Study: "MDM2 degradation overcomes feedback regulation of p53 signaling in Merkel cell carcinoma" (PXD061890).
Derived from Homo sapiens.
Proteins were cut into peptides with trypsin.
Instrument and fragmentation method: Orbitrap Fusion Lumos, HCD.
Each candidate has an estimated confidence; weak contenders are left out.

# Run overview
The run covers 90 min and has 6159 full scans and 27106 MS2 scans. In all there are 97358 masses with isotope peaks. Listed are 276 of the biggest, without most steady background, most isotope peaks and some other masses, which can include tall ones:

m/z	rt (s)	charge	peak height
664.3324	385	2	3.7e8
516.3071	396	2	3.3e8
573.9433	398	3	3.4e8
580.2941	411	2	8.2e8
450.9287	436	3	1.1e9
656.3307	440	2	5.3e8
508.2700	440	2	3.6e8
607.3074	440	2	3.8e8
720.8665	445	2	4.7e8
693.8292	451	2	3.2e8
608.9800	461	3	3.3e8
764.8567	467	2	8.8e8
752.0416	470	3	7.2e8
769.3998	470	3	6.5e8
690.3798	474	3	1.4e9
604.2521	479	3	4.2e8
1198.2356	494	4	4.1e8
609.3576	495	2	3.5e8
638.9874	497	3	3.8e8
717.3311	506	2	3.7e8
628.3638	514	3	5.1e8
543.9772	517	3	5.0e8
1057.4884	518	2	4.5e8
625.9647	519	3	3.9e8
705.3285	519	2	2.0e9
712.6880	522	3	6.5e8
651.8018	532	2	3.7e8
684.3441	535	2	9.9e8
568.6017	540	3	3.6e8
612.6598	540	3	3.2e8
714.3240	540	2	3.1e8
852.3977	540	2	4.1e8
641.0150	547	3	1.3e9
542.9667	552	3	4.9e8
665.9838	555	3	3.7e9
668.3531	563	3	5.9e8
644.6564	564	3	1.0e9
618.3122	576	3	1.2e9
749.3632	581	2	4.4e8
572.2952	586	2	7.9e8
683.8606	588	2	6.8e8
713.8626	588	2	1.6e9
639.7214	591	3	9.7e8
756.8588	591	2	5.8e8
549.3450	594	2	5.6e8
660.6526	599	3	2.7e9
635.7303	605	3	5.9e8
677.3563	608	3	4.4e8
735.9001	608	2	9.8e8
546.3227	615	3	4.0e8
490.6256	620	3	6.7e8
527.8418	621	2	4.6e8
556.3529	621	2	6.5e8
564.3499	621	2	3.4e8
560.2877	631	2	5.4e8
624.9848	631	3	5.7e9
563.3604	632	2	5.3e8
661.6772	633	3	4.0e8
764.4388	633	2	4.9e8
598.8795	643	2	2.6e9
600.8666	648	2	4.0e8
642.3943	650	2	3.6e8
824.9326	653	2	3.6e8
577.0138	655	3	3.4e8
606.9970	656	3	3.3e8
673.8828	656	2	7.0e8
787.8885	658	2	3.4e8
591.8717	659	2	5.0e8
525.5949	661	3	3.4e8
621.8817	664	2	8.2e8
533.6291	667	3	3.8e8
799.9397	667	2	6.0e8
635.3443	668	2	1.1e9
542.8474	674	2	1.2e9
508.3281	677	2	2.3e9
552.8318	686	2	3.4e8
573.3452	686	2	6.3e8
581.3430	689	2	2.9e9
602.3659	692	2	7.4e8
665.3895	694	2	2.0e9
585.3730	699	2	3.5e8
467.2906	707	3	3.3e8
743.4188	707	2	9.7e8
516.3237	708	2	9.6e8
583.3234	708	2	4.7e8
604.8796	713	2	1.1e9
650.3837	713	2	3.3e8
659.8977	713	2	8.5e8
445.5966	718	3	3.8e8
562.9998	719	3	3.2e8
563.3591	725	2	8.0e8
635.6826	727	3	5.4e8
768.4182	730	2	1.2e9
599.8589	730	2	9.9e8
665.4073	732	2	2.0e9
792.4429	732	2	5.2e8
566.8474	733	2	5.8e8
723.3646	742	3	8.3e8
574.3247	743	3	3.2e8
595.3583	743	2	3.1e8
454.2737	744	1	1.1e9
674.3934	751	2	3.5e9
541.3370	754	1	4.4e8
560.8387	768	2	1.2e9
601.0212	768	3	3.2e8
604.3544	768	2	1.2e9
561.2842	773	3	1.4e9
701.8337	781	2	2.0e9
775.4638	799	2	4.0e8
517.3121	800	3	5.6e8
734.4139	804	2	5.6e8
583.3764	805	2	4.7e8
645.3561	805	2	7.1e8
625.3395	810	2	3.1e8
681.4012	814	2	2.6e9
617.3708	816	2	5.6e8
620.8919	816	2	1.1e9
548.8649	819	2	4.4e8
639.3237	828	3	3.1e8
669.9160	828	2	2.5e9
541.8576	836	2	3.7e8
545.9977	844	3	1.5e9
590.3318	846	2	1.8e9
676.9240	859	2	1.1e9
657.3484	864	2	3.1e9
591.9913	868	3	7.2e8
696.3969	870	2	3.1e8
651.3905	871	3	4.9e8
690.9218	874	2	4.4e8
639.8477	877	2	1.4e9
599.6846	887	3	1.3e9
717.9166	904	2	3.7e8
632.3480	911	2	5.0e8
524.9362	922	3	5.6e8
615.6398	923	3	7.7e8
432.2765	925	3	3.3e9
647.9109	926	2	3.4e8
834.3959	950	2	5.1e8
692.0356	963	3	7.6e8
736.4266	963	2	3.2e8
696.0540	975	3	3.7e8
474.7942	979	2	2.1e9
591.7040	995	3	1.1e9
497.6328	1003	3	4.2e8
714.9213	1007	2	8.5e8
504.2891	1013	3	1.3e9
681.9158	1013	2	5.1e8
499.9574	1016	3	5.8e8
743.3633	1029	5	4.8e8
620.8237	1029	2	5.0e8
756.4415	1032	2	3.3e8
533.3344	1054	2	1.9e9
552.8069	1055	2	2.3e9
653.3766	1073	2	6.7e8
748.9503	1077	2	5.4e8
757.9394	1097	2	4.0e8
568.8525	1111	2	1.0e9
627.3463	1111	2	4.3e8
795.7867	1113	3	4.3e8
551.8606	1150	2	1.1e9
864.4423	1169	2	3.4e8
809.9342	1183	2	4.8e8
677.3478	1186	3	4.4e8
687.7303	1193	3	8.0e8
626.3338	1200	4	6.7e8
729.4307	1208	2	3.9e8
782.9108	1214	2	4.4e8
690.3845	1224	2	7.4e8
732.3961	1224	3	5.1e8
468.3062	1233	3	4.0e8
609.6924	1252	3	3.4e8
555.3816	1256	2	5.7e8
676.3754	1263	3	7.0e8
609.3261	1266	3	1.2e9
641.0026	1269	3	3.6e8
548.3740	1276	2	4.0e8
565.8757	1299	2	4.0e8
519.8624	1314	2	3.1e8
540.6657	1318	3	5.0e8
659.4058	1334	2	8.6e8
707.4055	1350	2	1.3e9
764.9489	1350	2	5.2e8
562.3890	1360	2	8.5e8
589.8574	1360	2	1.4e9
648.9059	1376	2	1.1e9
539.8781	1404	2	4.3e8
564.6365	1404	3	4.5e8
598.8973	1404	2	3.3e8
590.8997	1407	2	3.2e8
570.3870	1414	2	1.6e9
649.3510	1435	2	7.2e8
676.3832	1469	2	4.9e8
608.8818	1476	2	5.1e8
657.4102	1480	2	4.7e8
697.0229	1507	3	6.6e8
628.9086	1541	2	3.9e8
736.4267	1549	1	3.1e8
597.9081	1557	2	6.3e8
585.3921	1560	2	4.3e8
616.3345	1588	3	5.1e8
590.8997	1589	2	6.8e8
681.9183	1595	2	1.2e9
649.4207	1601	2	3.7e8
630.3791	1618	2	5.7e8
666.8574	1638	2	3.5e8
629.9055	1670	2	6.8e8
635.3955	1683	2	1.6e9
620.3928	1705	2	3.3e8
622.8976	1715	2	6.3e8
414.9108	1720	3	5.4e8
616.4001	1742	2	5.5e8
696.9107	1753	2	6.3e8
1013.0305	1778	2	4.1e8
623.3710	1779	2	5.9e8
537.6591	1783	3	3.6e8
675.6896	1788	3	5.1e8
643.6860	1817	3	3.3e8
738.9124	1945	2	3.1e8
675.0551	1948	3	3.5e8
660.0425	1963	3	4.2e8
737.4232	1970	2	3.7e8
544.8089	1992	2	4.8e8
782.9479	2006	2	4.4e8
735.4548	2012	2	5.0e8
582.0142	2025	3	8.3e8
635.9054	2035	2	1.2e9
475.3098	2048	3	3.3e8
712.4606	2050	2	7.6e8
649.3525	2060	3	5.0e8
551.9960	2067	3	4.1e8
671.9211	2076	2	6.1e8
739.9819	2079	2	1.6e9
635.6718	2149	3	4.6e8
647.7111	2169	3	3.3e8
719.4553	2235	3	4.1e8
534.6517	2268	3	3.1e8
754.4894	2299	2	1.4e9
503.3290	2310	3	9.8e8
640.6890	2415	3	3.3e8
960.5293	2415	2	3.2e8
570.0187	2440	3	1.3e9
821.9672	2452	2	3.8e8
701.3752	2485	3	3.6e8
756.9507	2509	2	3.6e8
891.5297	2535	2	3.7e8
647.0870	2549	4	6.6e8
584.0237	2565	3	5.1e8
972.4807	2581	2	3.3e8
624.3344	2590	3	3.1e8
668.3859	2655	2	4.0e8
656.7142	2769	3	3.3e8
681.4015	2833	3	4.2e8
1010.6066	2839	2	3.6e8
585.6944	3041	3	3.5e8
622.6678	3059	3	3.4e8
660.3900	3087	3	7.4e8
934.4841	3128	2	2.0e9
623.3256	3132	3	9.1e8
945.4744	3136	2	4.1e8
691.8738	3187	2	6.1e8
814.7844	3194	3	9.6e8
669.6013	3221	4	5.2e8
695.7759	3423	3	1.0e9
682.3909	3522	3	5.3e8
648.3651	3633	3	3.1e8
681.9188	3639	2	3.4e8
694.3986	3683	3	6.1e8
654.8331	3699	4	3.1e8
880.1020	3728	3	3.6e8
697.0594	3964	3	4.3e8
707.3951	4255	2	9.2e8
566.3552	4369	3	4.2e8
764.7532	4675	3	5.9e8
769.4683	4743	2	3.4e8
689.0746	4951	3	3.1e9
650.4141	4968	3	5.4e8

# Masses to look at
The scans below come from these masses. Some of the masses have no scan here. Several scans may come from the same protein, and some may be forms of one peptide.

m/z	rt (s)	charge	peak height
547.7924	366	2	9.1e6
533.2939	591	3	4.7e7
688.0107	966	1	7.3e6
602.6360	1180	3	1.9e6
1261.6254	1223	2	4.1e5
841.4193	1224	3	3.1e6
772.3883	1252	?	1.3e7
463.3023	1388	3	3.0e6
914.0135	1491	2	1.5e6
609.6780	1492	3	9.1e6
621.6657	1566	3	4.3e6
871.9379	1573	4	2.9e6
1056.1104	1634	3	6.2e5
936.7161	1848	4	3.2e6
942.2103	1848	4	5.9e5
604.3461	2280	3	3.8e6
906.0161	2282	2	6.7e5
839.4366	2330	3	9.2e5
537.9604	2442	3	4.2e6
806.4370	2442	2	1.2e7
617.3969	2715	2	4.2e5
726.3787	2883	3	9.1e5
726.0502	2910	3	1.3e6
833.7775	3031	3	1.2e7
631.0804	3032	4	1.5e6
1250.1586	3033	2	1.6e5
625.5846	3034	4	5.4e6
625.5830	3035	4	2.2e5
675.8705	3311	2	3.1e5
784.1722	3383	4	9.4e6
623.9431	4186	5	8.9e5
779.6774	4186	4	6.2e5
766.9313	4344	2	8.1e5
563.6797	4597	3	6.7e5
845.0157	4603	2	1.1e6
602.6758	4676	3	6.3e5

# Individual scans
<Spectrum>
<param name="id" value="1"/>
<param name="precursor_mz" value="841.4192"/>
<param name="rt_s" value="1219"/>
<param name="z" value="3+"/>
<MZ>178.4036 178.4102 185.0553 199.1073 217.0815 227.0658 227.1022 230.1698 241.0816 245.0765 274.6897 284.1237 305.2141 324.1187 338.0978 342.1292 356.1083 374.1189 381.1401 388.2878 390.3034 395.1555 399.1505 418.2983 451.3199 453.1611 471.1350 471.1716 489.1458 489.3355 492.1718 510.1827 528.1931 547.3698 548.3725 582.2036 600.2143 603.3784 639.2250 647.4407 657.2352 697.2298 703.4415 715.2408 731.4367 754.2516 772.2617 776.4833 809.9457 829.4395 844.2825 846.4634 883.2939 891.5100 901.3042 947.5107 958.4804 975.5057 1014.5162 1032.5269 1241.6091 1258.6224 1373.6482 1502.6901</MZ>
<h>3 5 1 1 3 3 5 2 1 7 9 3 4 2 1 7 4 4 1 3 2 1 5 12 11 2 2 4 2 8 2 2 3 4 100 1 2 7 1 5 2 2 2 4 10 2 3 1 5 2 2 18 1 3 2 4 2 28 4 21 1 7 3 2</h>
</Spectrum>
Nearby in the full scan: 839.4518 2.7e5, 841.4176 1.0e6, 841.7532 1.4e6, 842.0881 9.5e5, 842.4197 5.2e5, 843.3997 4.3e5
Top hit: (tmtpro)-LANQDEGPEDEEDEVPK(tmtpro)
Est. probability: 99%
Also possible: none
From: Coiled-coil and C2 domain-containing protein 1A (CC2D1A, Q6P1N0)
Fragment ions:
int PE-CO	199.1073
int DE-CO	217.0815
int DE-H2O	227.0658
int PE	227.1022
int DE	245.0765
y2 2+	274.6897
int EGP	284.1237
cleaved tag	305.2141
int PED-H2O	324.1187
int PED	342.1292
int EDE-H2O	356.1083
int EDE	374.1189
a1	390.3034
int DEGP	399.1505
b1	418.2983
y1	451.3199
int PEDE	471.1716
int DEED	489.1458
b2	489.3355
y2	548.3725
int PEDEE	600.2143
b3	603.3784
y3	647.4407
a4	703.4415
int PEDEED	715.2408
b4	731.4367
y4	776.4833
b5-NH3	829.4395
b5	846.4634
y5	891.5100
a6	947.5107
b6-NH3	958.4804
b6	975.5057
b7-H2O	1014.5162
b7	1032.5269
b9	1258.6224
b10	1373.6482
b11	1502.6901

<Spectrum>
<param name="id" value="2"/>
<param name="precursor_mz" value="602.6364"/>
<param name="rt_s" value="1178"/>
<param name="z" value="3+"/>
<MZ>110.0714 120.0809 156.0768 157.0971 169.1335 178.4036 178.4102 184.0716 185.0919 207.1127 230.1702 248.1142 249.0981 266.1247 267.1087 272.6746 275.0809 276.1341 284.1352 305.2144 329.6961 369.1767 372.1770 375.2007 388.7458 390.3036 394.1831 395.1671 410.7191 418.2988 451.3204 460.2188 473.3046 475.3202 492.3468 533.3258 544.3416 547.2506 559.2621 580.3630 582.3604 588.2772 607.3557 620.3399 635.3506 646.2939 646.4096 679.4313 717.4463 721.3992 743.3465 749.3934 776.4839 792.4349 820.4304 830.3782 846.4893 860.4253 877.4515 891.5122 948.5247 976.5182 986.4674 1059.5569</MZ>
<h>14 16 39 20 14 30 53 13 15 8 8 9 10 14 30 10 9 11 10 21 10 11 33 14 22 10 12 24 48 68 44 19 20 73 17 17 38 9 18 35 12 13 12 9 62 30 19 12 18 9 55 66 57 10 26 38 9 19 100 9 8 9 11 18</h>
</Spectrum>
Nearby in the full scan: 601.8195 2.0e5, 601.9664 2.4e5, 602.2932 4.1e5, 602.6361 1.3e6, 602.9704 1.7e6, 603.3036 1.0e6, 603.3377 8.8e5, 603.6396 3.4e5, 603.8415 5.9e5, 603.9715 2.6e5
Top hit: (tmtpro)-LGC(cam)NAGVSPSFQQH
Est. probability: 99%
Also possible: none
From: Inositol-tetrakisphosphate 1-kinase (ITPK1, Q13572)
Fragment ions:
imm. H	110.0714
imm. F	120.0809
y1	156.0768
int GV	157.0971
int SP	185.0919
y2-H2O	266.1247
y2-NH3	267.1087
int C(cam)N	275.0809
int FQ	276.1341
y2	284.1352
cleaved tag	305.2144
y6 2+	372.1770
a1	390.3036
y3-H2O	394.1831
y3-NH3	395.1671
b1	418.2988
int PSFQ	460.2188
b2	475.3202
y4	559.2621
int PSFQQ	588.2772
a3	607.3557
b3	635.3506
y5	646.2939
a4	721.3992
y6	743.3465
b4	749.3934
a5	792.4349
b5	820.4304
y7	830.3782
b6-NH3	860.4253
b6	877.4515
a7	948.5247
b7	976.5182
y9	986.4674

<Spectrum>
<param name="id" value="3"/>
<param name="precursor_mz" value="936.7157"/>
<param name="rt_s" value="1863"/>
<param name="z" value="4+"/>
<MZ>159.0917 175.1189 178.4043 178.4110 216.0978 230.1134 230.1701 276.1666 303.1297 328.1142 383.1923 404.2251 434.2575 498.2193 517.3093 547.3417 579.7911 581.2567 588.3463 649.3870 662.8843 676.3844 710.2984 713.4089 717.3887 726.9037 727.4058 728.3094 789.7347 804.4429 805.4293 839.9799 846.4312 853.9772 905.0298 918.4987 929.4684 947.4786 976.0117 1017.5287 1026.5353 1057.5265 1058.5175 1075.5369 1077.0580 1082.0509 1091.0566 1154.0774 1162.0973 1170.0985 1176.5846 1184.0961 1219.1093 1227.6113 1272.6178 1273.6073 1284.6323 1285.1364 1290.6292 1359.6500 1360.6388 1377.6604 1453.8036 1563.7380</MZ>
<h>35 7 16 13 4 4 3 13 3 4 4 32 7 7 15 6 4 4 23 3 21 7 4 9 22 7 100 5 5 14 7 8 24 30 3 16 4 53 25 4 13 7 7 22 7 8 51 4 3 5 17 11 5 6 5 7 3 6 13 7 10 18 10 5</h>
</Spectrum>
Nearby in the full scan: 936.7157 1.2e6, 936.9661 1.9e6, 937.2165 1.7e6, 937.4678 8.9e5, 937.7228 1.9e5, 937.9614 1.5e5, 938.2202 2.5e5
Top hit: (tmtpro)-EIEESK(tmtpro)EPGVEDTEWSNTQTEEAIQTR
Est. probability: 99%
Also possible: none
From: Serine/threonine-protein kinase VRK1 (VRK1, Q99986)
Fragment ions:
imm. W	159.0917
y1	175.1189
int NT	216.0978
int TQ	230.1134
y2	276.1666
int SNT	303.1297
int EPGV	383.1923
y3	404.2251
b1	434.2575
int PGVED	498.2193
y4	517.3093
b2	547.3417
y10-H2O 2+	579.7911
y5	588.3463
int ESK(tmtpro)	649.3870
b6 2+	662.8843
b3	676.3844
y6	717.3887
b7 2+	727.4058
b9 2+	804.4429
b4	805.4293
y7	846.4312
b10 2+	853.9772
b11 2+	918.4987
y8-H2O	929.4684
y8	947.4786
b12 2+	976.0117
b13-H2O 2+	1017.5287
b13 2+	1026.5353
y9-H2O	1057.5265
y9-NH3	1058.5175
y9	1075.5369
b14-H2O 2+	1082.0509
b14 2+	1091.0566
y10	1176.5846
b15 2+	1184.0961
b16-NH3 2+	1219.1093
b16 2+	1227.6113
y11-H2O	1272.6178
y11-NH3	1273.6073
b17 2+	1284.6323
b17 2+ isotope	1285.1364
y11	1290.6292
y12-H2O	1359.6500
y12-NH3	1360.6388
y12	1377.6604
b7	1453.8036
y13	1563.7380

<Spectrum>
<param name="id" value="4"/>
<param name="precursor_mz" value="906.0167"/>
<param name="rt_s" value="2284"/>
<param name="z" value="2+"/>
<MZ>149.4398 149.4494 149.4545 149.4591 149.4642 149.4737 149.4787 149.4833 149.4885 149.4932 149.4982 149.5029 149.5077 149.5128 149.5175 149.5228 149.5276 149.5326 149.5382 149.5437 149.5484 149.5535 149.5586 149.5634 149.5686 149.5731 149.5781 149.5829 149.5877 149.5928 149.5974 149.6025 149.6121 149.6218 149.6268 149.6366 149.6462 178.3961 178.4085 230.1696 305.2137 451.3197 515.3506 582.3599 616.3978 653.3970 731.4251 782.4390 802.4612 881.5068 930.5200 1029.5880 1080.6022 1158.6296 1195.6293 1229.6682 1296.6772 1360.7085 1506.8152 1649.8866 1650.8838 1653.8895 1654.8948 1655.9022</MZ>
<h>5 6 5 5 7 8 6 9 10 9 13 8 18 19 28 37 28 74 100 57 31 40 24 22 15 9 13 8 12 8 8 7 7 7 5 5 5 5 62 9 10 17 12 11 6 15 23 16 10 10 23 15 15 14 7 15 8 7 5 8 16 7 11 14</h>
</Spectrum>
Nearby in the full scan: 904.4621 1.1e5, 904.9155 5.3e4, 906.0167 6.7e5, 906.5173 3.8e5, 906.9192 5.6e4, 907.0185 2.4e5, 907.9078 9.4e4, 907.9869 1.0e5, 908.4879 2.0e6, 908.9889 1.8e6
Top hit: (tmtpro)-PLTDAQVEAMK(tmtpro)
Est. probability: 99%
Also possible: none
From: Symplekin (SYMPK, Q92797)
Fragment ions:
cleaved tag	305.2137
y1	451.3197
b2	515.3506
y2	582.3599
b3	616.3978
y3	653.3970
b4	731.4251
y4	782.4390
b5	802.4612
y5	881.5068
b6	930.5200
b7	1029.5880
y7	1080.6022
b8	1158.6296
y8	1195.6293
b9	1229.6682
y9	1296.6772
b10	1360.7085

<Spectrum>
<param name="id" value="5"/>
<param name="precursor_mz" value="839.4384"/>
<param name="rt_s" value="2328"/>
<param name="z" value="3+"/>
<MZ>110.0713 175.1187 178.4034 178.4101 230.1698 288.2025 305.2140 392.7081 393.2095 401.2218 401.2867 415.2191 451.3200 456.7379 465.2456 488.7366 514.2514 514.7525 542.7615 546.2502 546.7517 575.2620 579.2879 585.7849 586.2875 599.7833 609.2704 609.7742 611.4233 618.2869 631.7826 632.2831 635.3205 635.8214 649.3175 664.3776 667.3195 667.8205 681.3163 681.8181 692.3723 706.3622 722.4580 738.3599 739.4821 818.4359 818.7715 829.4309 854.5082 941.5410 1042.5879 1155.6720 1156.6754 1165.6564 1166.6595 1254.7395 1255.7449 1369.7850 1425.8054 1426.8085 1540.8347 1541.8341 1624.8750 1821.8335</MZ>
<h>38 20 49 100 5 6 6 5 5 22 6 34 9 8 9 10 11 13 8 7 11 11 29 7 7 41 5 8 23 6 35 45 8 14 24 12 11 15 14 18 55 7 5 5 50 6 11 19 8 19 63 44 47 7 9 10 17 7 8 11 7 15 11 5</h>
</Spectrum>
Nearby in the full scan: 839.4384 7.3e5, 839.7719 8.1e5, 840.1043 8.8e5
Top hit: (tmtpro)-C(cam)NLHM(ox)N(deam)GNVITSDQPILLR
Est. probability: 98%
Also possible: none
From: Polymerase delta-interacting protein 3 (POLDIP3, Q9BY77)
Fragment ions:
imm. H	110.0713
y1	175.1187
y2	288.2025
cleaved tag	305.2140
y3	401.2867
b4 2+	415.2191
b1	465.2456
b5 2+	488.7366
b6 2+	546.2502
b2	579.2879
y5	611.4233
b8 2+	631.7826
b8 2+ isotope	632.2831
a3	664.3776
b9 2+	681.3163
b9 2+ isotope	681.8181
b3	692.3723
y6-NH3	722.4580
y6	739.4821
b4	829.4309
y7	854.5082
y8	941.5410
y9	1042.5879
y10	1155.6720
y10 isotope	1156.6754
y11	1254.7395
y13	1425.8054
y13 isotope	1426.8085
y14	1540.8347

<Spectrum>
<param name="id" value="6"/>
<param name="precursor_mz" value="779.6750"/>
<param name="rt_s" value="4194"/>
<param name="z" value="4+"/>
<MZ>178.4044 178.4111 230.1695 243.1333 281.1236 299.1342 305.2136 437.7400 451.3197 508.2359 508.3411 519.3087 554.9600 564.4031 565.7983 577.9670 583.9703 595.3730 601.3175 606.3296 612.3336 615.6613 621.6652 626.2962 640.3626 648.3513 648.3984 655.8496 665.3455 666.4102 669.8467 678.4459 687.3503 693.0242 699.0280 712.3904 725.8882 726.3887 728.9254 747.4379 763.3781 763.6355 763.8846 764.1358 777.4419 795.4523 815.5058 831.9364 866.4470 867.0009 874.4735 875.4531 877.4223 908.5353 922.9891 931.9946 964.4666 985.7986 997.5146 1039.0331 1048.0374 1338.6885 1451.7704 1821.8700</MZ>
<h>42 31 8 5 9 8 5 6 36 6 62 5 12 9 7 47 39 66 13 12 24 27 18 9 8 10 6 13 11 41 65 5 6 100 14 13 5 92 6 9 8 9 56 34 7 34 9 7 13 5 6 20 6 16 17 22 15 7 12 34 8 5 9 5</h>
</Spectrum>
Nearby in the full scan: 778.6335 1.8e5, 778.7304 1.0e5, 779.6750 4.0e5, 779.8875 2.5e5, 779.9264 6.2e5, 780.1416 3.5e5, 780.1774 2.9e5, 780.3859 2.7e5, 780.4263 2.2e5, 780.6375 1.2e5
Top hit: (tmtpro)-SFTPHQQAHIPNSIMTILEASGK(tmtpro)
Est. probability: 99%
Also possible: none
From: Symplekin (SYMPK, Q92797)
Fragment ions:
int LE	243.1333
int PNS-H2O	281.1236
int PNS	299.1342
cleaved tag	305.2136
b5 2+	437.7400
y1	451.3197
y2	508.3411
b12 3+	554.9600
b7 2+	565.7983
b13 3+	583.9703
y3	595.3730
b8 2+	601.3175
b14 3+	621.6652
b3	640.3626
y4-H2O	648.3984
b15 3+	665.3455
y4	666.4102
b9 2+	669.8467
b16 3+	699.0280
b10 2+	726.3887
y5-H2O	777.4419
y5	795.4523
b12 2+	831.9364
b13-H2O 2+	866.4470
b5	874.4735
b13 2+	875.4531
y6	908.5353
b14-H2O 2+	922.9891
b14 2+	931.9946
b15 2+	997.5146
b16-H2O 2+	1039.0331
b16 2+	1048.0374
b9	1338.6885
b10	1451.7704

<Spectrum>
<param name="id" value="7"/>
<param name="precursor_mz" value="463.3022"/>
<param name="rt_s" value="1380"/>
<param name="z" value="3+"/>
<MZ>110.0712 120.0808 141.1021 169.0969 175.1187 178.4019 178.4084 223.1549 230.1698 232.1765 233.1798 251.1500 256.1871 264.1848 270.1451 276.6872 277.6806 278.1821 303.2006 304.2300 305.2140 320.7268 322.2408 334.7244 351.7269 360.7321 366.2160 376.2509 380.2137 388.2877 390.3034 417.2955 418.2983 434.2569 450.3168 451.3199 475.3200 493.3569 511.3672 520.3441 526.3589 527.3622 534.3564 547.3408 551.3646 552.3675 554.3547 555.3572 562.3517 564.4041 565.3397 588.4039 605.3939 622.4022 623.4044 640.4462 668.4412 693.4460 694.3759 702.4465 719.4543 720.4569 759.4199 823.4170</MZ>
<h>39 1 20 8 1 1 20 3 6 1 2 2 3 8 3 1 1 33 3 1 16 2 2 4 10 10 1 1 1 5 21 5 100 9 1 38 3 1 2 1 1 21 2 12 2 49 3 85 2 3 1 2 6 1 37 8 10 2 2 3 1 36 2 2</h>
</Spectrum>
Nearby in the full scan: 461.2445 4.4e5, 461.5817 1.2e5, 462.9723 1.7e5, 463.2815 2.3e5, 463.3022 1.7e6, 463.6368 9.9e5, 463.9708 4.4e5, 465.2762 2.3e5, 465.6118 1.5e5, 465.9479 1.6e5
Top hit: (tmtpro)-IHLPATK(tmtpro)
Est. probability: 99%
Also possible: none
From: Tight junction protein ZO-3 (TJP3, O95049)
Fragment ions:
imm. H	110.0712
int PA-CO	141.1021
int PA	169.0969
int HL-CO	223.1549
int HL	251.1500
int PAT	270.1451
y2 2+	276.6872
b2 2+	278.1821
y3-H2O 2+	303.2006
cleaved tag	305.2140
b3 2+	334.7244
y4-H2O 2+	351.7269
y4 2+	360.7321
a1	390.3034
b1	418.2983
y1	451.3199
a2	527.3622
y2-H2O	534.3564
y2	552.3675
b2	555.3572
y3-H2O	605.3939
y3	623.4044
a3	640.4462
b3	668.4412
y4-H2O	702.4465
y4	720.4569

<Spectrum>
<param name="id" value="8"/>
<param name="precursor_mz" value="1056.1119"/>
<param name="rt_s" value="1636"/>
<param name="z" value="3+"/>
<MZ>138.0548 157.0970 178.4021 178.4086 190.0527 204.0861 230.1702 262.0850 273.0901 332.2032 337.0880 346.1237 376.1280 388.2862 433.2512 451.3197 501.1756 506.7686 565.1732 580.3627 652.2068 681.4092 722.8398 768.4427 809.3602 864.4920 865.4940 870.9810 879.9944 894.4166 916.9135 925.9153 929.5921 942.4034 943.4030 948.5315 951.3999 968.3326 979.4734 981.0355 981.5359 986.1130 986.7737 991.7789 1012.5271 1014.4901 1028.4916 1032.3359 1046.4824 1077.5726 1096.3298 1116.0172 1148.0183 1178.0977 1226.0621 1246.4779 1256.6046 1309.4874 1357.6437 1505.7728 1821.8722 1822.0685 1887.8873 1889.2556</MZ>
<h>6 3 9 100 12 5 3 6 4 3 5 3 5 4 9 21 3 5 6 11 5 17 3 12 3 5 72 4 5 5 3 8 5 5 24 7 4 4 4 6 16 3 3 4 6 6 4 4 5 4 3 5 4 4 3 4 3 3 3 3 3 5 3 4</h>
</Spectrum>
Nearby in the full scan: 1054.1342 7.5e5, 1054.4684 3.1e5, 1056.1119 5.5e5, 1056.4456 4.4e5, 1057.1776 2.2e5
Top hit: unassigned

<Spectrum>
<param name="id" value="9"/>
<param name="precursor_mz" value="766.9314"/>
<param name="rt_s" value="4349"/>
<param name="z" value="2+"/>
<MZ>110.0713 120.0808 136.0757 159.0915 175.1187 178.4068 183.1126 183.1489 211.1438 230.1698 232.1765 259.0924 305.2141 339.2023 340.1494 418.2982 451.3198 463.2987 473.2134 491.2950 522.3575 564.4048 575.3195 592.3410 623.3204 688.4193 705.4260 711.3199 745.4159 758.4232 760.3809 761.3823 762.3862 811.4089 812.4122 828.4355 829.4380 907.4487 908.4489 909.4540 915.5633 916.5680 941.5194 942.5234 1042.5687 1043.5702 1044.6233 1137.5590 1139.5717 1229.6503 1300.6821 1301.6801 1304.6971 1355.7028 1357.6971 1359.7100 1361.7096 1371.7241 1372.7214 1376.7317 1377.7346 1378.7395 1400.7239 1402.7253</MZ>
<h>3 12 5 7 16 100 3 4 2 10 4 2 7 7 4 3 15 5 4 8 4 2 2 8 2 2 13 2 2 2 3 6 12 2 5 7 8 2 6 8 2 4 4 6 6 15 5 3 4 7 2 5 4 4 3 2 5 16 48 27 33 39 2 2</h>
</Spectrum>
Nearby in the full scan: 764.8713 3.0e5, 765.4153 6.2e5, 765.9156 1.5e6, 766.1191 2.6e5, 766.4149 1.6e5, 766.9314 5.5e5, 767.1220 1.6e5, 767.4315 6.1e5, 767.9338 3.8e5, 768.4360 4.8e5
Top hit: (tmtpro)-WTLPLQWER
Est. probability: 90%
Also possible: none
From: Sentrin-specific protease 7 (SENP7, Q9BQF6)
Fragment ions:
imm. W	159.0915
y1	175.1187
cleaved tag	305.2141
a1	463.2987
y3-NH3	473.2134
b1	491.2950
b2	592.3410
b3	705.4260
precursor-NH3 2+	758.4232
y6-NH3	811.4089
y6	828.4355
b5	915.5633
y7	941.5194
y8	1042.5687

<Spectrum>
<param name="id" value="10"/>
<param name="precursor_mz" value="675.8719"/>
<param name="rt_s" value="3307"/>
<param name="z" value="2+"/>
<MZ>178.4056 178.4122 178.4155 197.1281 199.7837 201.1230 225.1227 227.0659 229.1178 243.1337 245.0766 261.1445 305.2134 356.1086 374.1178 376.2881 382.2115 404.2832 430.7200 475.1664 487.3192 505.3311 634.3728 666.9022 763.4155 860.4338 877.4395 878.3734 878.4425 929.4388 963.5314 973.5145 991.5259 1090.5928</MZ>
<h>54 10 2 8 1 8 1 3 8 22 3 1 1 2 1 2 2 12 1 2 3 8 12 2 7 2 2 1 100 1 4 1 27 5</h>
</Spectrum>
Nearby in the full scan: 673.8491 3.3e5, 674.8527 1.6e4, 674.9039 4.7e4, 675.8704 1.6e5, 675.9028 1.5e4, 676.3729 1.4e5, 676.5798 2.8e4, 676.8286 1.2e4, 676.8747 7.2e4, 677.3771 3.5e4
Top hit: (tmtpro)-VTEEDIVEL
Est. probability: 99%
Also possible: none
From: Polymerase delta-interacting protein 3 (POLDIP3, Q9BY77)
Fragment ions:
int DI-CO	201.1230
int ED-H2O	227.0659
int DI	229.1178
y2-H2O	243.1337
int ED	245.0766
y2	261.1445
cleaved tag	305.2134
int EED-H2O	356.1086
int EED	374.1178
a1	376.2881
b1	404.2832
int TEED	475.1664
b2-H2O	487.3192
b2	505.3311
b3	634.3728
b4	763.4155
b5-H2O	860.4338
b5	878.4425
y8-H2O	929.4388
a6	963.5314
b6-H2O	973.5145
b6	991.5259
b7	1090.5928

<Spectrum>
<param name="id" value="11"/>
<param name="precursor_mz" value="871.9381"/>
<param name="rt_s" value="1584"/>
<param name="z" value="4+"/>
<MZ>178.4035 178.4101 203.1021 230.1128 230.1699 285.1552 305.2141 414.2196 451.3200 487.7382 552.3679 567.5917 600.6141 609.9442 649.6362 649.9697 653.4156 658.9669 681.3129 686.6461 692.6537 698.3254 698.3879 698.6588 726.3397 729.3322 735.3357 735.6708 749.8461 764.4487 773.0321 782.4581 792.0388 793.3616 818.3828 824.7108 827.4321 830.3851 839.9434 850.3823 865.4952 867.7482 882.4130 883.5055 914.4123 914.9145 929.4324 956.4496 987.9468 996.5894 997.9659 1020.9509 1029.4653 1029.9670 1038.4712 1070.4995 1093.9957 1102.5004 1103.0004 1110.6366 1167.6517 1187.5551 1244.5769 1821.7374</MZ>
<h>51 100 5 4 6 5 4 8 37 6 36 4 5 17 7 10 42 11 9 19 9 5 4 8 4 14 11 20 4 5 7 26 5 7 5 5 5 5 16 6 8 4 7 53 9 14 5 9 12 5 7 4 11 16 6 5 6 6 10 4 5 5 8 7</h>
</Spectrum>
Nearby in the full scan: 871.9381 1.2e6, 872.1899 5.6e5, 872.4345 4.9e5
Top hit: (tmtpro)-QQHEM(ox)C(cam)LNHSNQFTQLGNITETTK(tmtpro) selected as M+1
Est. probability: 99%
Also possible: none
From: Coiled-coil and C2 domain-containing protein 1A (CC2D1A, Q6P1N0)
Fragment ions:
int TT	203.1021
int TQ	230.1128
int LGN	285.1552
cleaved tag	305.2141
b4 2+	414.2196
y1	451.3200
b5 2+	487.7382
y2	552.3679
b12 3+	609.9442
y3	653.4156
b13 3+	658.9669
b8 2+	681.3129
b14 3+	692.6537
b3	698.3879
b15 3+	735.3357
b15 3+ isotope	735.6708
b9 2+	749.8461
y4-H2O	764.4487
b16 3+	773.0321
y4	782.4581
b17 3+	792.0388
b10 2+	793.3616
b4	827.4321
b11 2+	850.3823
y5-H2O	865.4952
b19 3+	867.7482
y5	883.5055
b12 2+	914.4123
b12 2+ isotope	914.9145
b5-H2O	956.4496
b13 2+	987.9468
y6	996.5894
b14-H2O 2+	1029.4653
b14-NH3 2+	1029.9670
b14 2+	1038.4712
b6-CH4SO	1070.4995
b15-NH3 2+	1093.9957
b15 2+	1102.5004
b15 2+ isotope	1103.0004
y7	1110.6366
y8	1167.6517
b17 2+	1187.5551
b18 2+	1244.5769

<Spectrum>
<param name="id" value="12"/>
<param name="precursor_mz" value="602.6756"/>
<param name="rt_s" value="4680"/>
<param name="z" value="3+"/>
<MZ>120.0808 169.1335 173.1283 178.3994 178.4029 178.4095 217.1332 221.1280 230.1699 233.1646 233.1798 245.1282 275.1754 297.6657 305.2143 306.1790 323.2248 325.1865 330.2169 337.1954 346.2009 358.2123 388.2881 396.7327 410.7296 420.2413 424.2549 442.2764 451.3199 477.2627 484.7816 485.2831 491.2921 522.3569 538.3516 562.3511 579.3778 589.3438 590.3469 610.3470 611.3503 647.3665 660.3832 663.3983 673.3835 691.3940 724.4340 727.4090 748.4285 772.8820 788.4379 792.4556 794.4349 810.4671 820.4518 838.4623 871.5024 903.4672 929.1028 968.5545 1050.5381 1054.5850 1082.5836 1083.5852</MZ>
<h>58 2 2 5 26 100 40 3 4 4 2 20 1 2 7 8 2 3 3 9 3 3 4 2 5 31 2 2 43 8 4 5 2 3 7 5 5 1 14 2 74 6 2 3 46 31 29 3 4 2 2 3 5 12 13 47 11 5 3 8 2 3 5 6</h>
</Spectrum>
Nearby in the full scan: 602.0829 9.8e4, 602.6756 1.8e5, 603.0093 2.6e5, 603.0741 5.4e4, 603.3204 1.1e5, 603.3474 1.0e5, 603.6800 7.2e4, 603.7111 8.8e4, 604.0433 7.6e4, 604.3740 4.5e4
Top hit: (tmtpro)-N(deam)GLTFPFIC(cam)K(tmtpro)
Est. probability: 99%
Also possible: none
From: Inositol-tetrakisphosphate 1-kinase (ITPK1, Q13572)
Fragment ions:
imm. F	120.0808
int FP-CO	217.1332
int FP	245.1282
y2-NH3 2+	297.6657
cleaved tag	305.2143
y2 2+	306.1790
int PFI	358.2123
b1	420.2413
y1	451.3199
b2	477.2627
y5 2+	484.7816
y5 2+ isotope	485.2831
a3	562.3511
b3	590.3469
y2	611.3503
a4	663.3983
b4-H2O	673.3835
b4	691.3940
y3	724.4340
a5	810.4671
b5-H2O	820.4518
b5	838.4623
y4	871.5024
y5	968.5545
a7	1054.5850
b7	1082.5836
b7 isotope	1083.5852

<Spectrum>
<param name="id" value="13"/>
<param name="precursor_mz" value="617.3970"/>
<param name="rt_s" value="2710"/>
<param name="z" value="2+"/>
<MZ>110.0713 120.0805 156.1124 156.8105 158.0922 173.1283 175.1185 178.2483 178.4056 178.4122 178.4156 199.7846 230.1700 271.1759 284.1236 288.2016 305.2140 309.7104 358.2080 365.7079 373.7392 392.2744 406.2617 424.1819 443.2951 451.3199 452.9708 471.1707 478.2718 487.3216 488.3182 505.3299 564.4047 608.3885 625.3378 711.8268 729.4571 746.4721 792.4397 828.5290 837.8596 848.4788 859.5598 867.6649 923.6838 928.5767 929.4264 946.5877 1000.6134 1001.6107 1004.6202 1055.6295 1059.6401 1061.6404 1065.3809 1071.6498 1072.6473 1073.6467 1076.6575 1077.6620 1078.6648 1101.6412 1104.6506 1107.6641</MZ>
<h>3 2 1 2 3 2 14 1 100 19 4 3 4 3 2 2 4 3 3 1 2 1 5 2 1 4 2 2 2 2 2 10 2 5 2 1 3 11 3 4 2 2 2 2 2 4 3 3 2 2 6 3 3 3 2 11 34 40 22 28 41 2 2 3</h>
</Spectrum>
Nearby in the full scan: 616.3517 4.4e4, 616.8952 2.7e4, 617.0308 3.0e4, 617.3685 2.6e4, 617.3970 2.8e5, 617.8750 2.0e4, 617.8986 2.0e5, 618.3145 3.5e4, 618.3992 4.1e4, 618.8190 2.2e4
Top hit: (tmtpro)-TVLQLSLR
Est. probability: 99%
Also possible: none
From: Serine/threonine-protein kinase VRK1 (VRK1, Q99986)
Fragment ions:
y1-NH3	158.0922
y1	175.1185
y2-NH3	271.1759
y2	288.2016
cleaved tag	305.2140
y3-NH3	358.2080
b1	406.2617
b2-H2O	487.3216
y4	488.3182
b2	505.3299
precursor-H2O 2+	608.3885
y6	729.4571
b4	746.4721
y7	828.5290
b5	859.5598
b6-H2O	928.5767
b6	946.5877

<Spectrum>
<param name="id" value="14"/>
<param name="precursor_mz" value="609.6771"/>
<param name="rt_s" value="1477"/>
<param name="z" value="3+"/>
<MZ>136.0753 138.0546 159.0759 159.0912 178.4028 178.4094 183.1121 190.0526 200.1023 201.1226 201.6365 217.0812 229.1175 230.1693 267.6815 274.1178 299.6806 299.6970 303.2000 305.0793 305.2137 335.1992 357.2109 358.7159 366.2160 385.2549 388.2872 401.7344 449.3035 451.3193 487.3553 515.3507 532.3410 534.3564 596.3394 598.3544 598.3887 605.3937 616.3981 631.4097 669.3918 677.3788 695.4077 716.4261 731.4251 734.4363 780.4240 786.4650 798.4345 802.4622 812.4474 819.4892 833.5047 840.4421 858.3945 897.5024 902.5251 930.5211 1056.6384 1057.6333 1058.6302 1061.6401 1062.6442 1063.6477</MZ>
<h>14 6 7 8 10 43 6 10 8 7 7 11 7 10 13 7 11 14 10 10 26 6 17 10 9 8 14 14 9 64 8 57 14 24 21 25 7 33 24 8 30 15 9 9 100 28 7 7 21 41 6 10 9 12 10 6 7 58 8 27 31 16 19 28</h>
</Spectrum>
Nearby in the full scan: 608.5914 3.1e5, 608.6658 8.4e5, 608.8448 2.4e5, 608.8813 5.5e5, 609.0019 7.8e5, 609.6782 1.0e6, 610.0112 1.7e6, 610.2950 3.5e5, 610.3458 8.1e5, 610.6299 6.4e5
Against scan 4, the neutral mass is about 15.99 Da heavier. The peaks in common include scan 4's b2, b3, b4, b5, b6 and y1. Moved by the same mass: that scan's y2 to 598.3544, y3 to 669.3918, y4 to 798.4345, y5 to 897.5024.
Top hit: (tmtpro)-PLTDAQVEAM(ox)K(tmtpro)
Est. probability: 99%
Also possible: none
From: Symplekin (SYMPK, Q92797)
Fragment ions:
int AQ	200.1023
int VE-CO	201.1226
int TD	217.0812
int VE	229.1175
y2-CH4SO 2+	267.6815
y2 2+	299.6806
y3-CH4SO 2+	303.2000
cleaved tag	305.2137
y3 2+	335.1992
y1	451.3193
a2	487.3553
b2	515.3507
y2-CH4SO	534.3564
y2	598.3544
b3-H2O	598.3887
y3-CH4SO	605.3937
b3	616.3981
y3	669.3918
b4	731.4251
y4-CH4SO	734.4363
y4-H2O	780.4240
y4	798.4345
b5	802.4622
y5-CH4SO	833.5047
y5	897.5024
a6	902.5251
b6	930.5211

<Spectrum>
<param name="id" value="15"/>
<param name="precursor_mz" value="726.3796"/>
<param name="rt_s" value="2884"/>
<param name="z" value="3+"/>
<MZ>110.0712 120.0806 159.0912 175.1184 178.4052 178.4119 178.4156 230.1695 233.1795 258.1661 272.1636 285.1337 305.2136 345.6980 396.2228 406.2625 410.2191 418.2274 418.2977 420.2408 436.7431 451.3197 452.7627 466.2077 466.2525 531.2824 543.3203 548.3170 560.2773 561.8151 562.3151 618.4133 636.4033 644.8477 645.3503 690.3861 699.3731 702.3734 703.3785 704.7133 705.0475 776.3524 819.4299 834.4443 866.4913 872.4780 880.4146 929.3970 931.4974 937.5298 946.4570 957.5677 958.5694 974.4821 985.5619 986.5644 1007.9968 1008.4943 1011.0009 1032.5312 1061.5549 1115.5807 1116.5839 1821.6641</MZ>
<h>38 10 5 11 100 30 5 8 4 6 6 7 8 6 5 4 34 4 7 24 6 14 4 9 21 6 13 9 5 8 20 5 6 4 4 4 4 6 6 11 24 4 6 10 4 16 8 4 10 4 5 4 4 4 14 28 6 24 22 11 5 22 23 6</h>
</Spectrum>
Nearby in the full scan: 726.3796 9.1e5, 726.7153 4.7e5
Top hit: (tmtpro)-THFELEPSPPSGLGFTR selected as M+1
Est. probability: 90%
Also possible: none
From: Tight junction protein ZO-3 (TJP3, O95049)
Fragment ions:
imm. H	110.0712
imm. F	120.0806
y1	175.1184
b2 2+	272.1636
cleaved tag	305.2136
b3 2+	345.6980
b1	406.2625
b4 2+	410.2191
y9 2+	466.2525
b6 2+	531.2824
b2	543.3203
b3	690.3861
b4	819.4299
y8	834.4443
y9	931.4974
b6	1061.5549
y11	1115.5807
y11 isotope	1116.5839

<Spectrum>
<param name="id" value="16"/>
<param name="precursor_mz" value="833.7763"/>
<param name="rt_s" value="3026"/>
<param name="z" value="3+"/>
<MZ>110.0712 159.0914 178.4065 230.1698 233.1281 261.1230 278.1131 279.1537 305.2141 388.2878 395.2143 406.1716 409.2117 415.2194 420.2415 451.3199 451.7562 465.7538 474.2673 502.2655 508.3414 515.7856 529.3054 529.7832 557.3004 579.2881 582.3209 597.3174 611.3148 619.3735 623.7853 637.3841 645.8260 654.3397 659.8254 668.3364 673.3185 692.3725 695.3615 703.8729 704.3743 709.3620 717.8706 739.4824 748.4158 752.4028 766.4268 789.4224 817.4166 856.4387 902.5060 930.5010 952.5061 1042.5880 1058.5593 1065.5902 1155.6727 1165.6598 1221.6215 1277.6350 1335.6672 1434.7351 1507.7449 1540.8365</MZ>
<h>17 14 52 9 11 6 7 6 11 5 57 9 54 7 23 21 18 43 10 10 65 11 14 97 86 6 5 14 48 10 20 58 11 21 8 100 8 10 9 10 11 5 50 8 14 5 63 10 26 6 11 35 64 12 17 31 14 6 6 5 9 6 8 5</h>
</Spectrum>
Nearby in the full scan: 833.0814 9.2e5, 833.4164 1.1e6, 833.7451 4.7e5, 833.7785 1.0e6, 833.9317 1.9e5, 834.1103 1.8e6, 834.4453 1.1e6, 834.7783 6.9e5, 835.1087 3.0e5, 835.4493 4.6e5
Top hit: (tmtpro)-DHPYIQYNVLWEEGK(tmtpro)
Est. probability: 99%
Also possible: none
From: Symplekin (SYMPK, Q92797)
Fragment ions:
imm. H	110.0712
imm. W	159.0914
int PY-CO	233.1281
int PY	261.1230
int YN	278.1131
b2 2+	279.1537
cleaved tag	305.2141
int QYN	406.1716
b4 2+	409.2117
b1	420.2415
y1	451.3199
b5 2+	465.7538
int PYIQ	502.2655
y2	508.3414
a2	529.3054
b6 2+	529.7832
b2	557.3004
b7 2+	611.3148
y3-H2O	619.3735
y3	637.3841
b8-NH3 2+	659.8254
b8 2+	668.3364
b9-NH3 2+	709.3620
b9 2+	717.8706
y4-H2O	748.4158
y4	766.4268
a4	789.4224
b4	817.4166
a5	902.5060
b5	930.5010
y5	952.5061
b6	1058.5593
y6	1065.5902
b7	1221.6215
b8	1335.6672
b9	1434.7351

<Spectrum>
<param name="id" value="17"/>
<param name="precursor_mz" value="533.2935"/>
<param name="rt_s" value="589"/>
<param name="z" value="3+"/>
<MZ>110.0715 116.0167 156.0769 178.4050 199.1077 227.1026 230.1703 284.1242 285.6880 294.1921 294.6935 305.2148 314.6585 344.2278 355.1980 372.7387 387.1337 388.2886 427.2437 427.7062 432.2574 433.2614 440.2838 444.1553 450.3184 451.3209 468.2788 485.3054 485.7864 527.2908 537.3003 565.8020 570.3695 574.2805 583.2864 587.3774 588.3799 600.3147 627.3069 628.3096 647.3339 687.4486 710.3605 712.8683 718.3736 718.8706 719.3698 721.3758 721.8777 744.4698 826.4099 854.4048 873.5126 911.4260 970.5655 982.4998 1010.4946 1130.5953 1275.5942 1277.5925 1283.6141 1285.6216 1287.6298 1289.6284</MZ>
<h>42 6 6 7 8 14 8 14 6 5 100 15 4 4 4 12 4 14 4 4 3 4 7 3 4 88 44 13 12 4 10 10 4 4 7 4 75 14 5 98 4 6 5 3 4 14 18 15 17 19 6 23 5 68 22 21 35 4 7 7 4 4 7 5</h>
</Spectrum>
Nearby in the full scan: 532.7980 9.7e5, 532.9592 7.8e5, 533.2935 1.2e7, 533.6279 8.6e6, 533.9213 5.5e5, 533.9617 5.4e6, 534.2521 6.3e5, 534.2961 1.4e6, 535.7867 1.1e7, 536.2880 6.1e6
Top hit: (tmtpro)-YC(cam)PEGVHK(tmtpro)
Est. probability: 99%
Also possible: none
From: Serine/threonine-protein kinase VRK1 (VRK1, Q99986)
Fragment ions:
imm. H	110.0715
int PE-CO	199.1077
int PE	227.1026
int PEG	284.1242
y2 2+	294.6935
cleaved tag	305.2148
y3 2+	344.2278
y4 2+	372.7387
int C(cam)PE	387.1337
a1	440.2838
int C(cam)PEG	444.1553
y1	451.3209
b1	468.2788
y6 2+	485.7864
precursor-H2O 3+	527.2908
y7 2+	565.8020
y2-H2O	570.3695
b7 2+	574.2805
y2	588.3799
a2	600.3147
b2	628.3096
y3	687.4486
y4	744.4698
a4	826.4099
b4	854.4048
y5	873.5126
b5	911.4260
y6	970.5655
a6	982.4998
b6	1010.4946
y7	1130.5953

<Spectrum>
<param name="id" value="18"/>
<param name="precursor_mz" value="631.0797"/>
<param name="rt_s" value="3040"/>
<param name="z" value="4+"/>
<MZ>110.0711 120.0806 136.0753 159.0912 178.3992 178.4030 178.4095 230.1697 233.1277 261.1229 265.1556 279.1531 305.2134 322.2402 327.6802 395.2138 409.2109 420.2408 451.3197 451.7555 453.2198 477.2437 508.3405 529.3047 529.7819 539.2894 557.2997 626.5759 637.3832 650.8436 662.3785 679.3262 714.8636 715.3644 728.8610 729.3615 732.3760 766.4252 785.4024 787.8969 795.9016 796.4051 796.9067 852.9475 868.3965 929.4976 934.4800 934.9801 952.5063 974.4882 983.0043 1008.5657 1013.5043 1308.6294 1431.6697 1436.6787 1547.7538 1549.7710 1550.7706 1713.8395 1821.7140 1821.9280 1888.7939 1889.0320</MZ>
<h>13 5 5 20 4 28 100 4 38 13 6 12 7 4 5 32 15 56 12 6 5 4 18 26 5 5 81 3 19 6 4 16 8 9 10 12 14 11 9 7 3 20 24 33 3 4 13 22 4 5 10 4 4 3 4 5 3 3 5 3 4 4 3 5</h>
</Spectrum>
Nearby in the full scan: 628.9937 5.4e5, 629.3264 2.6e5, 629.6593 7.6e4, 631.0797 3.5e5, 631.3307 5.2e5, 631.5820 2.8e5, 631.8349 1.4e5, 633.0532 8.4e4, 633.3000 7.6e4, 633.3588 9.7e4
Top hit: none found

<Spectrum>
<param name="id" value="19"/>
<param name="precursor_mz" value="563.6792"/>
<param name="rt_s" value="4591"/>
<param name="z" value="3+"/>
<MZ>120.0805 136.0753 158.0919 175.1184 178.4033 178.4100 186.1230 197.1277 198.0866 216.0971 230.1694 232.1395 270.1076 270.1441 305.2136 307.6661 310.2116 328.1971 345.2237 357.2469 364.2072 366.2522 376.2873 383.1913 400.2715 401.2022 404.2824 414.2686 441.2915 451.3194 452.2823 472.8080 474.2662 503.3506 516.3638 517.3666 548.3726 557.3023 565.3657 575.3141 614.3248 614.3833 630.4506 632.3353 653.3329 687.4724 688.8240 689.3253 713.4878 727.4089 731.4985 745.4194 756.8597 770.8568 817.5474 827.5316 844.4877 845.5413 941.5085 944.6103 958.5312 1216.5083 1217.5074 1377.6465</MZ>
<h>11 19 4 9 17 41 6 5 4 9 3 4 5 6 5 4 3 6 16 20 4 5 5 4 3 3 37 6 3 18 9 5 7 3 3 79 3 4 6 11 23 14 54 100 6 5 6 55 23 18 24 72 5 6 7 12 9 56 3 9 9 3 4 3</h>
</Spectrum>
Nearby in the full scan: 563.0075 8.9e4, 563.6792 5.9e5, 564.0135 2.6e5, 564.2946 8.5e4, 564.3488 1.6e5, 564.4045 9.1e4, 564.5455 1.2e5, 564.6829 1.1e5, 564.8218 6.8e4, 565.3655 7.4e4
Top hit: (tmtpro)-VILTNVLGTELGR
Est. probability: 99%
Also possible: none
From: Sentrin-specific protease 7 (SENP7, Q9BQF6)
Fragment ions:
y1-NH3	158.0919
y1	175.1184
int TN-H2O	198.0866
int TN	216.0971
y2	232.1395
cleaved tag	305.2136
y6-H2O 2+	307.6661
y3-NH3	328.1971
y3	345.2237
y7-H2O 2+	364.2072
a1	376.2873
int LGTE	401.2022
b1	404.2824
y4	474.2662
b2	517.3666
y5-H2O	557.3023
y5	575.3141
y6-H2O	614.3248
b3	630.4506
y6	632.3353
b4-H2O	713.4878
y7-H2O	727.4089
b4	731.4985
y7	745.4194
a5	817.5474
b5-H2O	827.5316
y8	844.4877
b5	845.5413
y9-NH3	941.5085
b6	944.6103
y9	958.5312

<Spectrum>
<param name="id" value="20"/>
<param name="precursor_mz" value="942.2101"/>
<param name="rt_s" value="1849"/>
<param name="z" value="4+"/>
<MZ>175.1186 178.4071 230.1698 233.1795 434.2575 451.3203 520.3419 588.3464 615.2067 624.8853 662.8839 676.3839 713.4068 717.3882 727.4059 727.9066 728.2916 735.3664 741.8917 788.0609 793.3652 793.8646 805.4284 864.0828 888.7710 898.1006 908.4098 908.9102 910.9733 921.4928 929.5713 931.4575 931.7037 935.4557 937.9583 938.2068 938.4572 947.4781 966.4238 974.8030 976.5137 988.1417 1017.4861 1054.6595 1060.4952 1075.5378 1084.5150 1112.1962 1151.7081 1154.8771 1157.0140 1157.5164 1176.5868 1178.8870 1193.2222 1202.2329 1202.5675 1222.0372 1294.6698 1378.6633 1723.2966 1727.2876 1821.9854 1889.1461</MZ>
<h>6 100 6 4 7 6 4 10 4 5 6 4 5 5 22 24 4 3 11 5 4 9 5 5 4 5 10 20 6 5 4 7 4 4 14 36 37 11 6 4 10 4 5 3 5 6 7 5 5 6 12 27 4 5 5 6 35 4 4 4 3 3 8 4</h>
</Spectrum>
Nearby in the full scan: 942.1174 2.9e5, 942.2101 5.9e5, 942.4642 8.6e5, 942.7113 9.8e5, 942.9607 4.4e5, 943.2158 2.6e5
Top hit: (tmtpro)-EIEESK(tmtpro)EPGVEDTEWSNTQTEEAIQTR + a sodium ion in place of a proton (+21.982 Da) (site open)
Est. probability: 40%
Also possible: none
From: Serine/threonine-protein kinase VRK1 (VRK1, Q99986), if the peptide is right
Fragment ions:
y1	175.1186
b1	434.2575
y5	588.3464
b6 2+	662.8839
b3	676.3839
y6	717.3882
b7 2+	727.4059
b7 2+ isotope	727.9066
b4	805.4284
y15 2+	908.4098
y15 2+ isotope	908.9102
precursor-NH3 4+	937.9583
precursor-NH3 4+ isotope	938.2068
precursor-NH3 4+ 2nd isotope	938.4572
y8	947.4781
y9	1075.5378
y20 2+	1157.0140
y20 2+ isotope	1157.5164
y10	1176.5868

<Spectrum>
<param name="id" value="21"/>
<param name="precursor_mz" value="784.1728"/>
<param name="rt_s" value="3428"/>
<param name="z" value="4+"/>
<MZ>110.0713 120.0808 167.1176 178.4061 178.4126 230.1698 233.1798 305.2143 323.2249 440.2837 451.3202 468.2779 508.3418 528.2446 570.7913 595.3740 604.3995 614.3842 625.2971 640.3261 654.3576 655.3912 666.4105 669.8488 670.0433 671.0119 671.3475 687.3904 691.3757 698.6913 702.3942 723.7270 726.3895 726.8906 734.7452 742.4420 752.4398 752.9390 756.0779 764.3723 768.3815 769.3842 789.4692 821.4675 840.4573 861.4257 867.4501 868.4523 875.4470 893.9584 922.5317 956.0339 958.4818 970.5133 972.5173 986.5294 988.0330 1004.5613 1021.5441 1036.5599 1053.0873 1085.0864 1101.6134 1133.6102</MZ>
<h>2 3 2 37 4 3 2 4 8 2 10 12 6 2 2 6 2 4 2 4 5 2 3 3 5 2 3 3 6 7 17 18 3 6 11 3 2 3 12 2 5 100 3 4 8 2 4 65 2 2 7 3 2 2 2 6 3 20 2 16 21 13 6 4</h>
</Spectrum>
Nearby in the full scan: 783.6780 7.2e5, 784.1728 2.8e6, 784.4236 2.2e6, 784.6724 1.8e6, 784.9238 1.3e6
Top hit: (tmtpro)-SFTPHQQAHIPN(deam)SIM(ox)TILEASGK(tmtpro) selected as M+1
Est. probability: 60%
Also possible: none
From: Symplekin (SYMPK, Q92797), if the peptide is right
Fragment ions:
imm. H	110.0713
imm. F	120.0808
cleaved tag	305.2143
y1	451.3202
y2	508.3418
y3	595.3740
y4	666.4105
b9 2+	669.8488
b15 3+	671.0119
b15 3+ isotope	671.3475
b10 2+	726.3895
b10 2+ isotope	726.8906

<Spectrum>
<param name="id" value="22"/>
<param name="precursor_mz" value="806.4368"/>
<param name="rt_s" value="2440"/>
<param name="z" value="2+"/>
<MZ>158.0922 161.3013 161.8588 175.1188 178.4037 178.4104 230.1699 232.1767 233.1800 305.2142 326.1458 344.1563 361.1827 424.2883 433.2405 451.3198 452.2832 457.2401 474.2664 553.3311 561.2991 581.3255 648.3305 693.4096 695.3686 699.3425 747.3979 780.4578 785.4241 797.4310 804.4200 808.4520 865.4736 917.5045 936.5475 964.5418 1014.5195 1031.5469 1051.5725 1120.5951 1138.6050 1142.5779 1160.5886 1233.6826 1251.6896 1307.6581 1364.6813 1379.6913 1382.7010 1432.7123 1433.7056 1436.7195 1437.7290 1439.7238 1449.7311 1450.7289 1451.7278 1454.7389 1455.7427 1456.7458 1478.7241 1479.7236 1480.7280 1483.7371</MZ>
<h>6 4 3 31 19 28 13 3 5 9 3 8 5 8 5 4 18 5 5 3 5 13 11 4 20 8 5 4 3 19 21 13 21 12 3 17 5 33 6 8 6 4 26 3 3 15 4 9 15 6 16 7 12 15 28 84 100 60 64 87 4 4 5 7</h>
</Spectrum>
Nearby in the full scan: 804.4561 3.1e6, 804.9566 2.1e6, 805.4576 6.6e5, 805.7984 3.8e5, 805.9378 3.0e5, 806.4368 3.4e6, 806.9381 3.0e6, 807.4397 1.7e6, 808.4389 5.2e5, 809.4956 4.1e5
Top hit: (tmtpro)-FENLGVSSLGER
Est. probability: 99%
Also possible: none
From: Deoxynucleoside triphosphate triphosphohydrolase SAMHD1 (SAMHD1, Q9Y3Z3)
Fragment ions:
y1-NH3	158.0922
y1	175.1188
cleaved tag	305.2142
y3-NH3	344.1563
y3	361.1827
a1	424.2883
b1	452.2832
y4-NH3	457.2401
y4	474.2664
a2	553.3311
y5	561.2991
b2	581.3255
y6	648.3305
b3	695.3686
y7	747.3979
a4	780.4578
precursor-H2O 2+	797.4310
y8	804.4200
b4	808.4520
b5	865.4736
y9	917.5045
a6	936.5475
b6	964.5418
y10-NH3	1014.5195
y10	1031.5469
b7	1051.5725
b8-H2O	1120.5951
b8	1138.6050
y11-H2O	1142.5779
y11	1160.5886
b9-H2O	1233.6826
b9	1251.6896

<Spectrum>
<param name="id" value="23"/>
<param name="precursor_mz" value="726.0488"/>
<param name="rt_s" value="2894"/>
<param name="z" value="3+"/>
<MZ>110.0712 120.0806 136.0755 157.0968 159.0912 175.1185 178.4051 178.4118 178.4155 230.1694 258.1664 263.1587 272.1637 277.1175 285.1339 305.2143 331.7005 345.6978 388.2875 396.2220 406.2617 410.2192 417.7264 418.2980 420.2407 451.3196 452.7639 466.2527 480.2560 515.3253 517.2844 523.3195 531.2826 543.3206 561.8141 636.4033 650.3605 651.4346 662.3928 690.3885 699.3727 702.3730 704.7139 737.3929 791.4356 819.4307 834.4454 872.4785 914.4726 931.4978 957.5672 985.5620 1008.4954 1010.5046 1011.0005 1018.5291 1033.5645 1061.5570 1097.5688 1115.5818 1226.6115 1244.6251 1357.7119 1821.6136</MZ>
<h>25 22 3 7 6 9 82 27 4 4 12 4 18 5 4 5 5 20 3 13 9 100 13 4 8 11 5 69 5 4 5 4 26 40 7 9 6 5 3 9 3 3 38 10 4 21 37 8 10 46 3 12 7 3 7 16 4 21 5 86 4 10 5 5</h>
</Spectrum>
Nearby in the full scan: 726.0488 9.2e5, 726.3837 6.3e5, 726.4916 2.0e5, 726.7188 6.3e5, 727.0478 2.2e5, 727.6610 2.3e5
Top hit: (tmtpro)-THFELEPSPPSGLGFTR
Est. probability: 99%
Also possible: none
From: Tight junction protein ZO-3 (TJP3, O95049)
Fragment ions:
imm. H	110.0712
imm. F	120.0806
y1	175.1185
b2-H2O 2+	263.1587
b2 2+	272.1637
int FE	277.1175
int HF	285.1339
cleaved tag	305.2143
b3 2+	345.6978
b1	406.2617
b4 2+	410.2192
y8 2+	417.7264
y9 2+	466.2527
y4	480.2560
a2	515.3253
b6 2+	531.2826
b2	543.3206
y6	650.3605
a3	662.3928
b3	690.3885
y7	737.3929
a4	791.4356
b4	819.4307
y8	834.4454
y9-NH3	914.4726
y9	931.4978
y10	1018.5291
a6	1033.5645
b6	1061.5570
y11-H2O	1097.5688
y11	1115.5818
y12-H2O	1226.6115
y12	1244.6251
y13	1357.7119

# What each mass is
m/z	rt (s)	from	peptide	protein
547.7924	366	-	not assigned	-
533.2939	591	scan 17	(tmtpro)-YC(cam)PEGVHK(tmtpro)	VRK1
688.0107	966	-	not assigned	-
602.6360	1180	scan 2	(tmtpro)-LGC(cam)NAGVSPSFQQH	ITPK1
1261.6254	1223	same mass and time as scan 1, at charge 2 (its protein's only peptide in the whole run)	(tmtpro)-LANQDEGPEDEEDEVPK(tmtpro)	CC2D1A (rests on one peptide)
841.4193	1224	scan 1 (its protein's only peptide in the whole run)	(tmtpro)-LANQDEGPEDEEDEVPK(tmtpro)	CC2D1A (rests on one peptide)
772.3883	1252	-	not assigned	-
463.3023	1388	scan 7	(tmtpro)-IHLPATK(tmtpro)	TJP3
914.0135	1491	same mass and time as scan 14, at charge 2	(tmtpro)-PLTDAQVEAM(ox)K(tmtpro)	SYMPK
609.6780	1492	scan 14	(tmtpro)-PLTDAQVEAM(ox)K(tmtpro)	SYMPK
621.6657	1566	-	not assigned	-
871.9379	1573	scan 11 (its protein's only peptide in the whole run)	(tmtpro)-QQHEM(ox)C(cam)LNHSNQFTQLGNITETTK(tmtpro) selected as M+1	CC2D1A (rests on one peptide)
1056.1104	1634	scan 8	not assigned	-
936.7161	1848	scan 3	(tmtpro)-EIEESK(tmtpro)EPGVEDTEWSNTQTEEAIQTR	VRK1
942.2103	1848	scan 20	(tmtpro)-EIEESK(tmtpro)EPGVEDTEWSNTQTEEAIQTR with a sodium ion in place of a proton (+21.982 Da) (unlocalised) (only a guess)	VRK1, if the peptide is right
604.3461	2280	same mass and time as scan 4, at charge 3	(tmtpro)-PLTDAQVEAMK(tmtpro)	SYMPK
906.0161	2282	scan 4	(tmtpro)-PLTDAQVEAMK(tmtpro)	SYMPK
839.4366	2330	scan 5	(tmtpro)-C(cam)NLHM(ox)N(deam)GNVITSDQPILLR	POLDIP3
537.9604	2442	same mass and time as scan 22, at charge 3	(tmtpro)-FENLGVSSLGER	SAMHD1
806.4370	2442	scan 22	(tmtpro)-FENLGVSSLGER	SAMHD1
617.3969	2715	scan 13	(tmtpro)-TVLQLSLR	VRK1
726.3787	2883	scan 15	(tmtpro)-THFELEPSPPSGLGFTR selected as M+1	TJP3
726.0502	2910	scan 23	(tmtpro)-THFELEPSPPSGLGFTR	TJP3
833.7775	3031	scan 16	(tmtpro)-DHPYIQYNVLWEEGK(tmtpro)	SYMPK
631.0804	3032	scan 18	not assigned	-
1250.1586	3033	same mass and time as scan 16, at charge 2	(tmtpro)-DHPYIQYNVLWEEGK(tmtpro)	SYMPK
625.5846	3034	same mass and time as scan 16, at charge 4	(tmtpro)-DHPYIQYNVLWEEGK(tmtpro)	SYMPK
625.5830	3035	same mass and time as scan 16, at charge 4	(tmtpro)-DHPYIQYNVLWEEGK(tmtpro)	SYMPK
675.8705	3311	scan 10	(tmtpro)-VTEEDIVEL	POLDIP3
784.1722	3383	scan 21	(tmtpro)-SFTPHQQAHIPN(deam)SIM(ox)TILEASGK(tmtpro) selected as M+1 (uncertain)	SYMPK, if the peptide is right
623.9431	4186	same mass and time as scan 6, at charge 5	(tmtpro)-SFTPHQQAHIPNSIMTILEASGK(tmtpro)	SYMPK
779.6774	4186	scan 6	(tmtpro)-SFTPHQQAHIPNSIMTILEASGK(tmtpro)	SYMPK
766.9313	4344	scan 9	(tmtpro)-WTLPLQWER	SENP7
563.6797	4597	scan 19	(tmtpro)-VILTNVLGTELGR	SENP7
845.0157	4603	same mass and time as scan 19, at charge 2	(tmtpro)-VILTNVLGTELGR	SENP7
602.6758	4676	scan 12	(tmtpro)-N(deam)GLTFPFIC(cam)K(tmtpro)	ITPK1

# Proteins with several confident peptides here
- Scans 1 and 11: 2 peptides of Coiled-coil and C2 domain-containing protein 1A (CC2D1A, Q6P1N0). These scans cover residues 435-451 and 585-608 of its 951 residues.
- Scans 2 and 12: 2 peptides of Inositol-tetrakisphosphate 1-kinase (ITPK1, Q13572). These scans cover residues 148-157 and 389-402 of its 414 residues.
- Scans 3, 13 and 17: 3 peptides of Serine/threonine-protein kinase VRK1 (VRK1, Q99986). These scans cover residues 153-160, 204-211 and 361-387 of its 396 residues. Scan 20 may belong here too.
- Scans 4, 6, 14 and 16: 3 peptides of Symplekin (SYMPK, Q92797). These scans cover residues 219-233, 552-562 and 1081-1103 of its 1274 residues. Scan 21 may belong here too.
- Scans 5 and 10: 2 peptides of Polymerase delta-interacting protein 3 (POLDIP3, Q9BY77). These scans cover residues 291-299 and 346-364 of its 421 residues.
- Scans 7, 15 and 23: 2 peptides of Tight junction protein ZO-3 (TJP3, O95049). These scans cover residues 95-101 and 482-498 of its 919 residues.
- Scans 9 and 19: 2 peptides of Sentrin-specific protease 7 (SENP7, Q9BQF6). These scans cover residues 57-65 and 165-177 of its 1050 residues.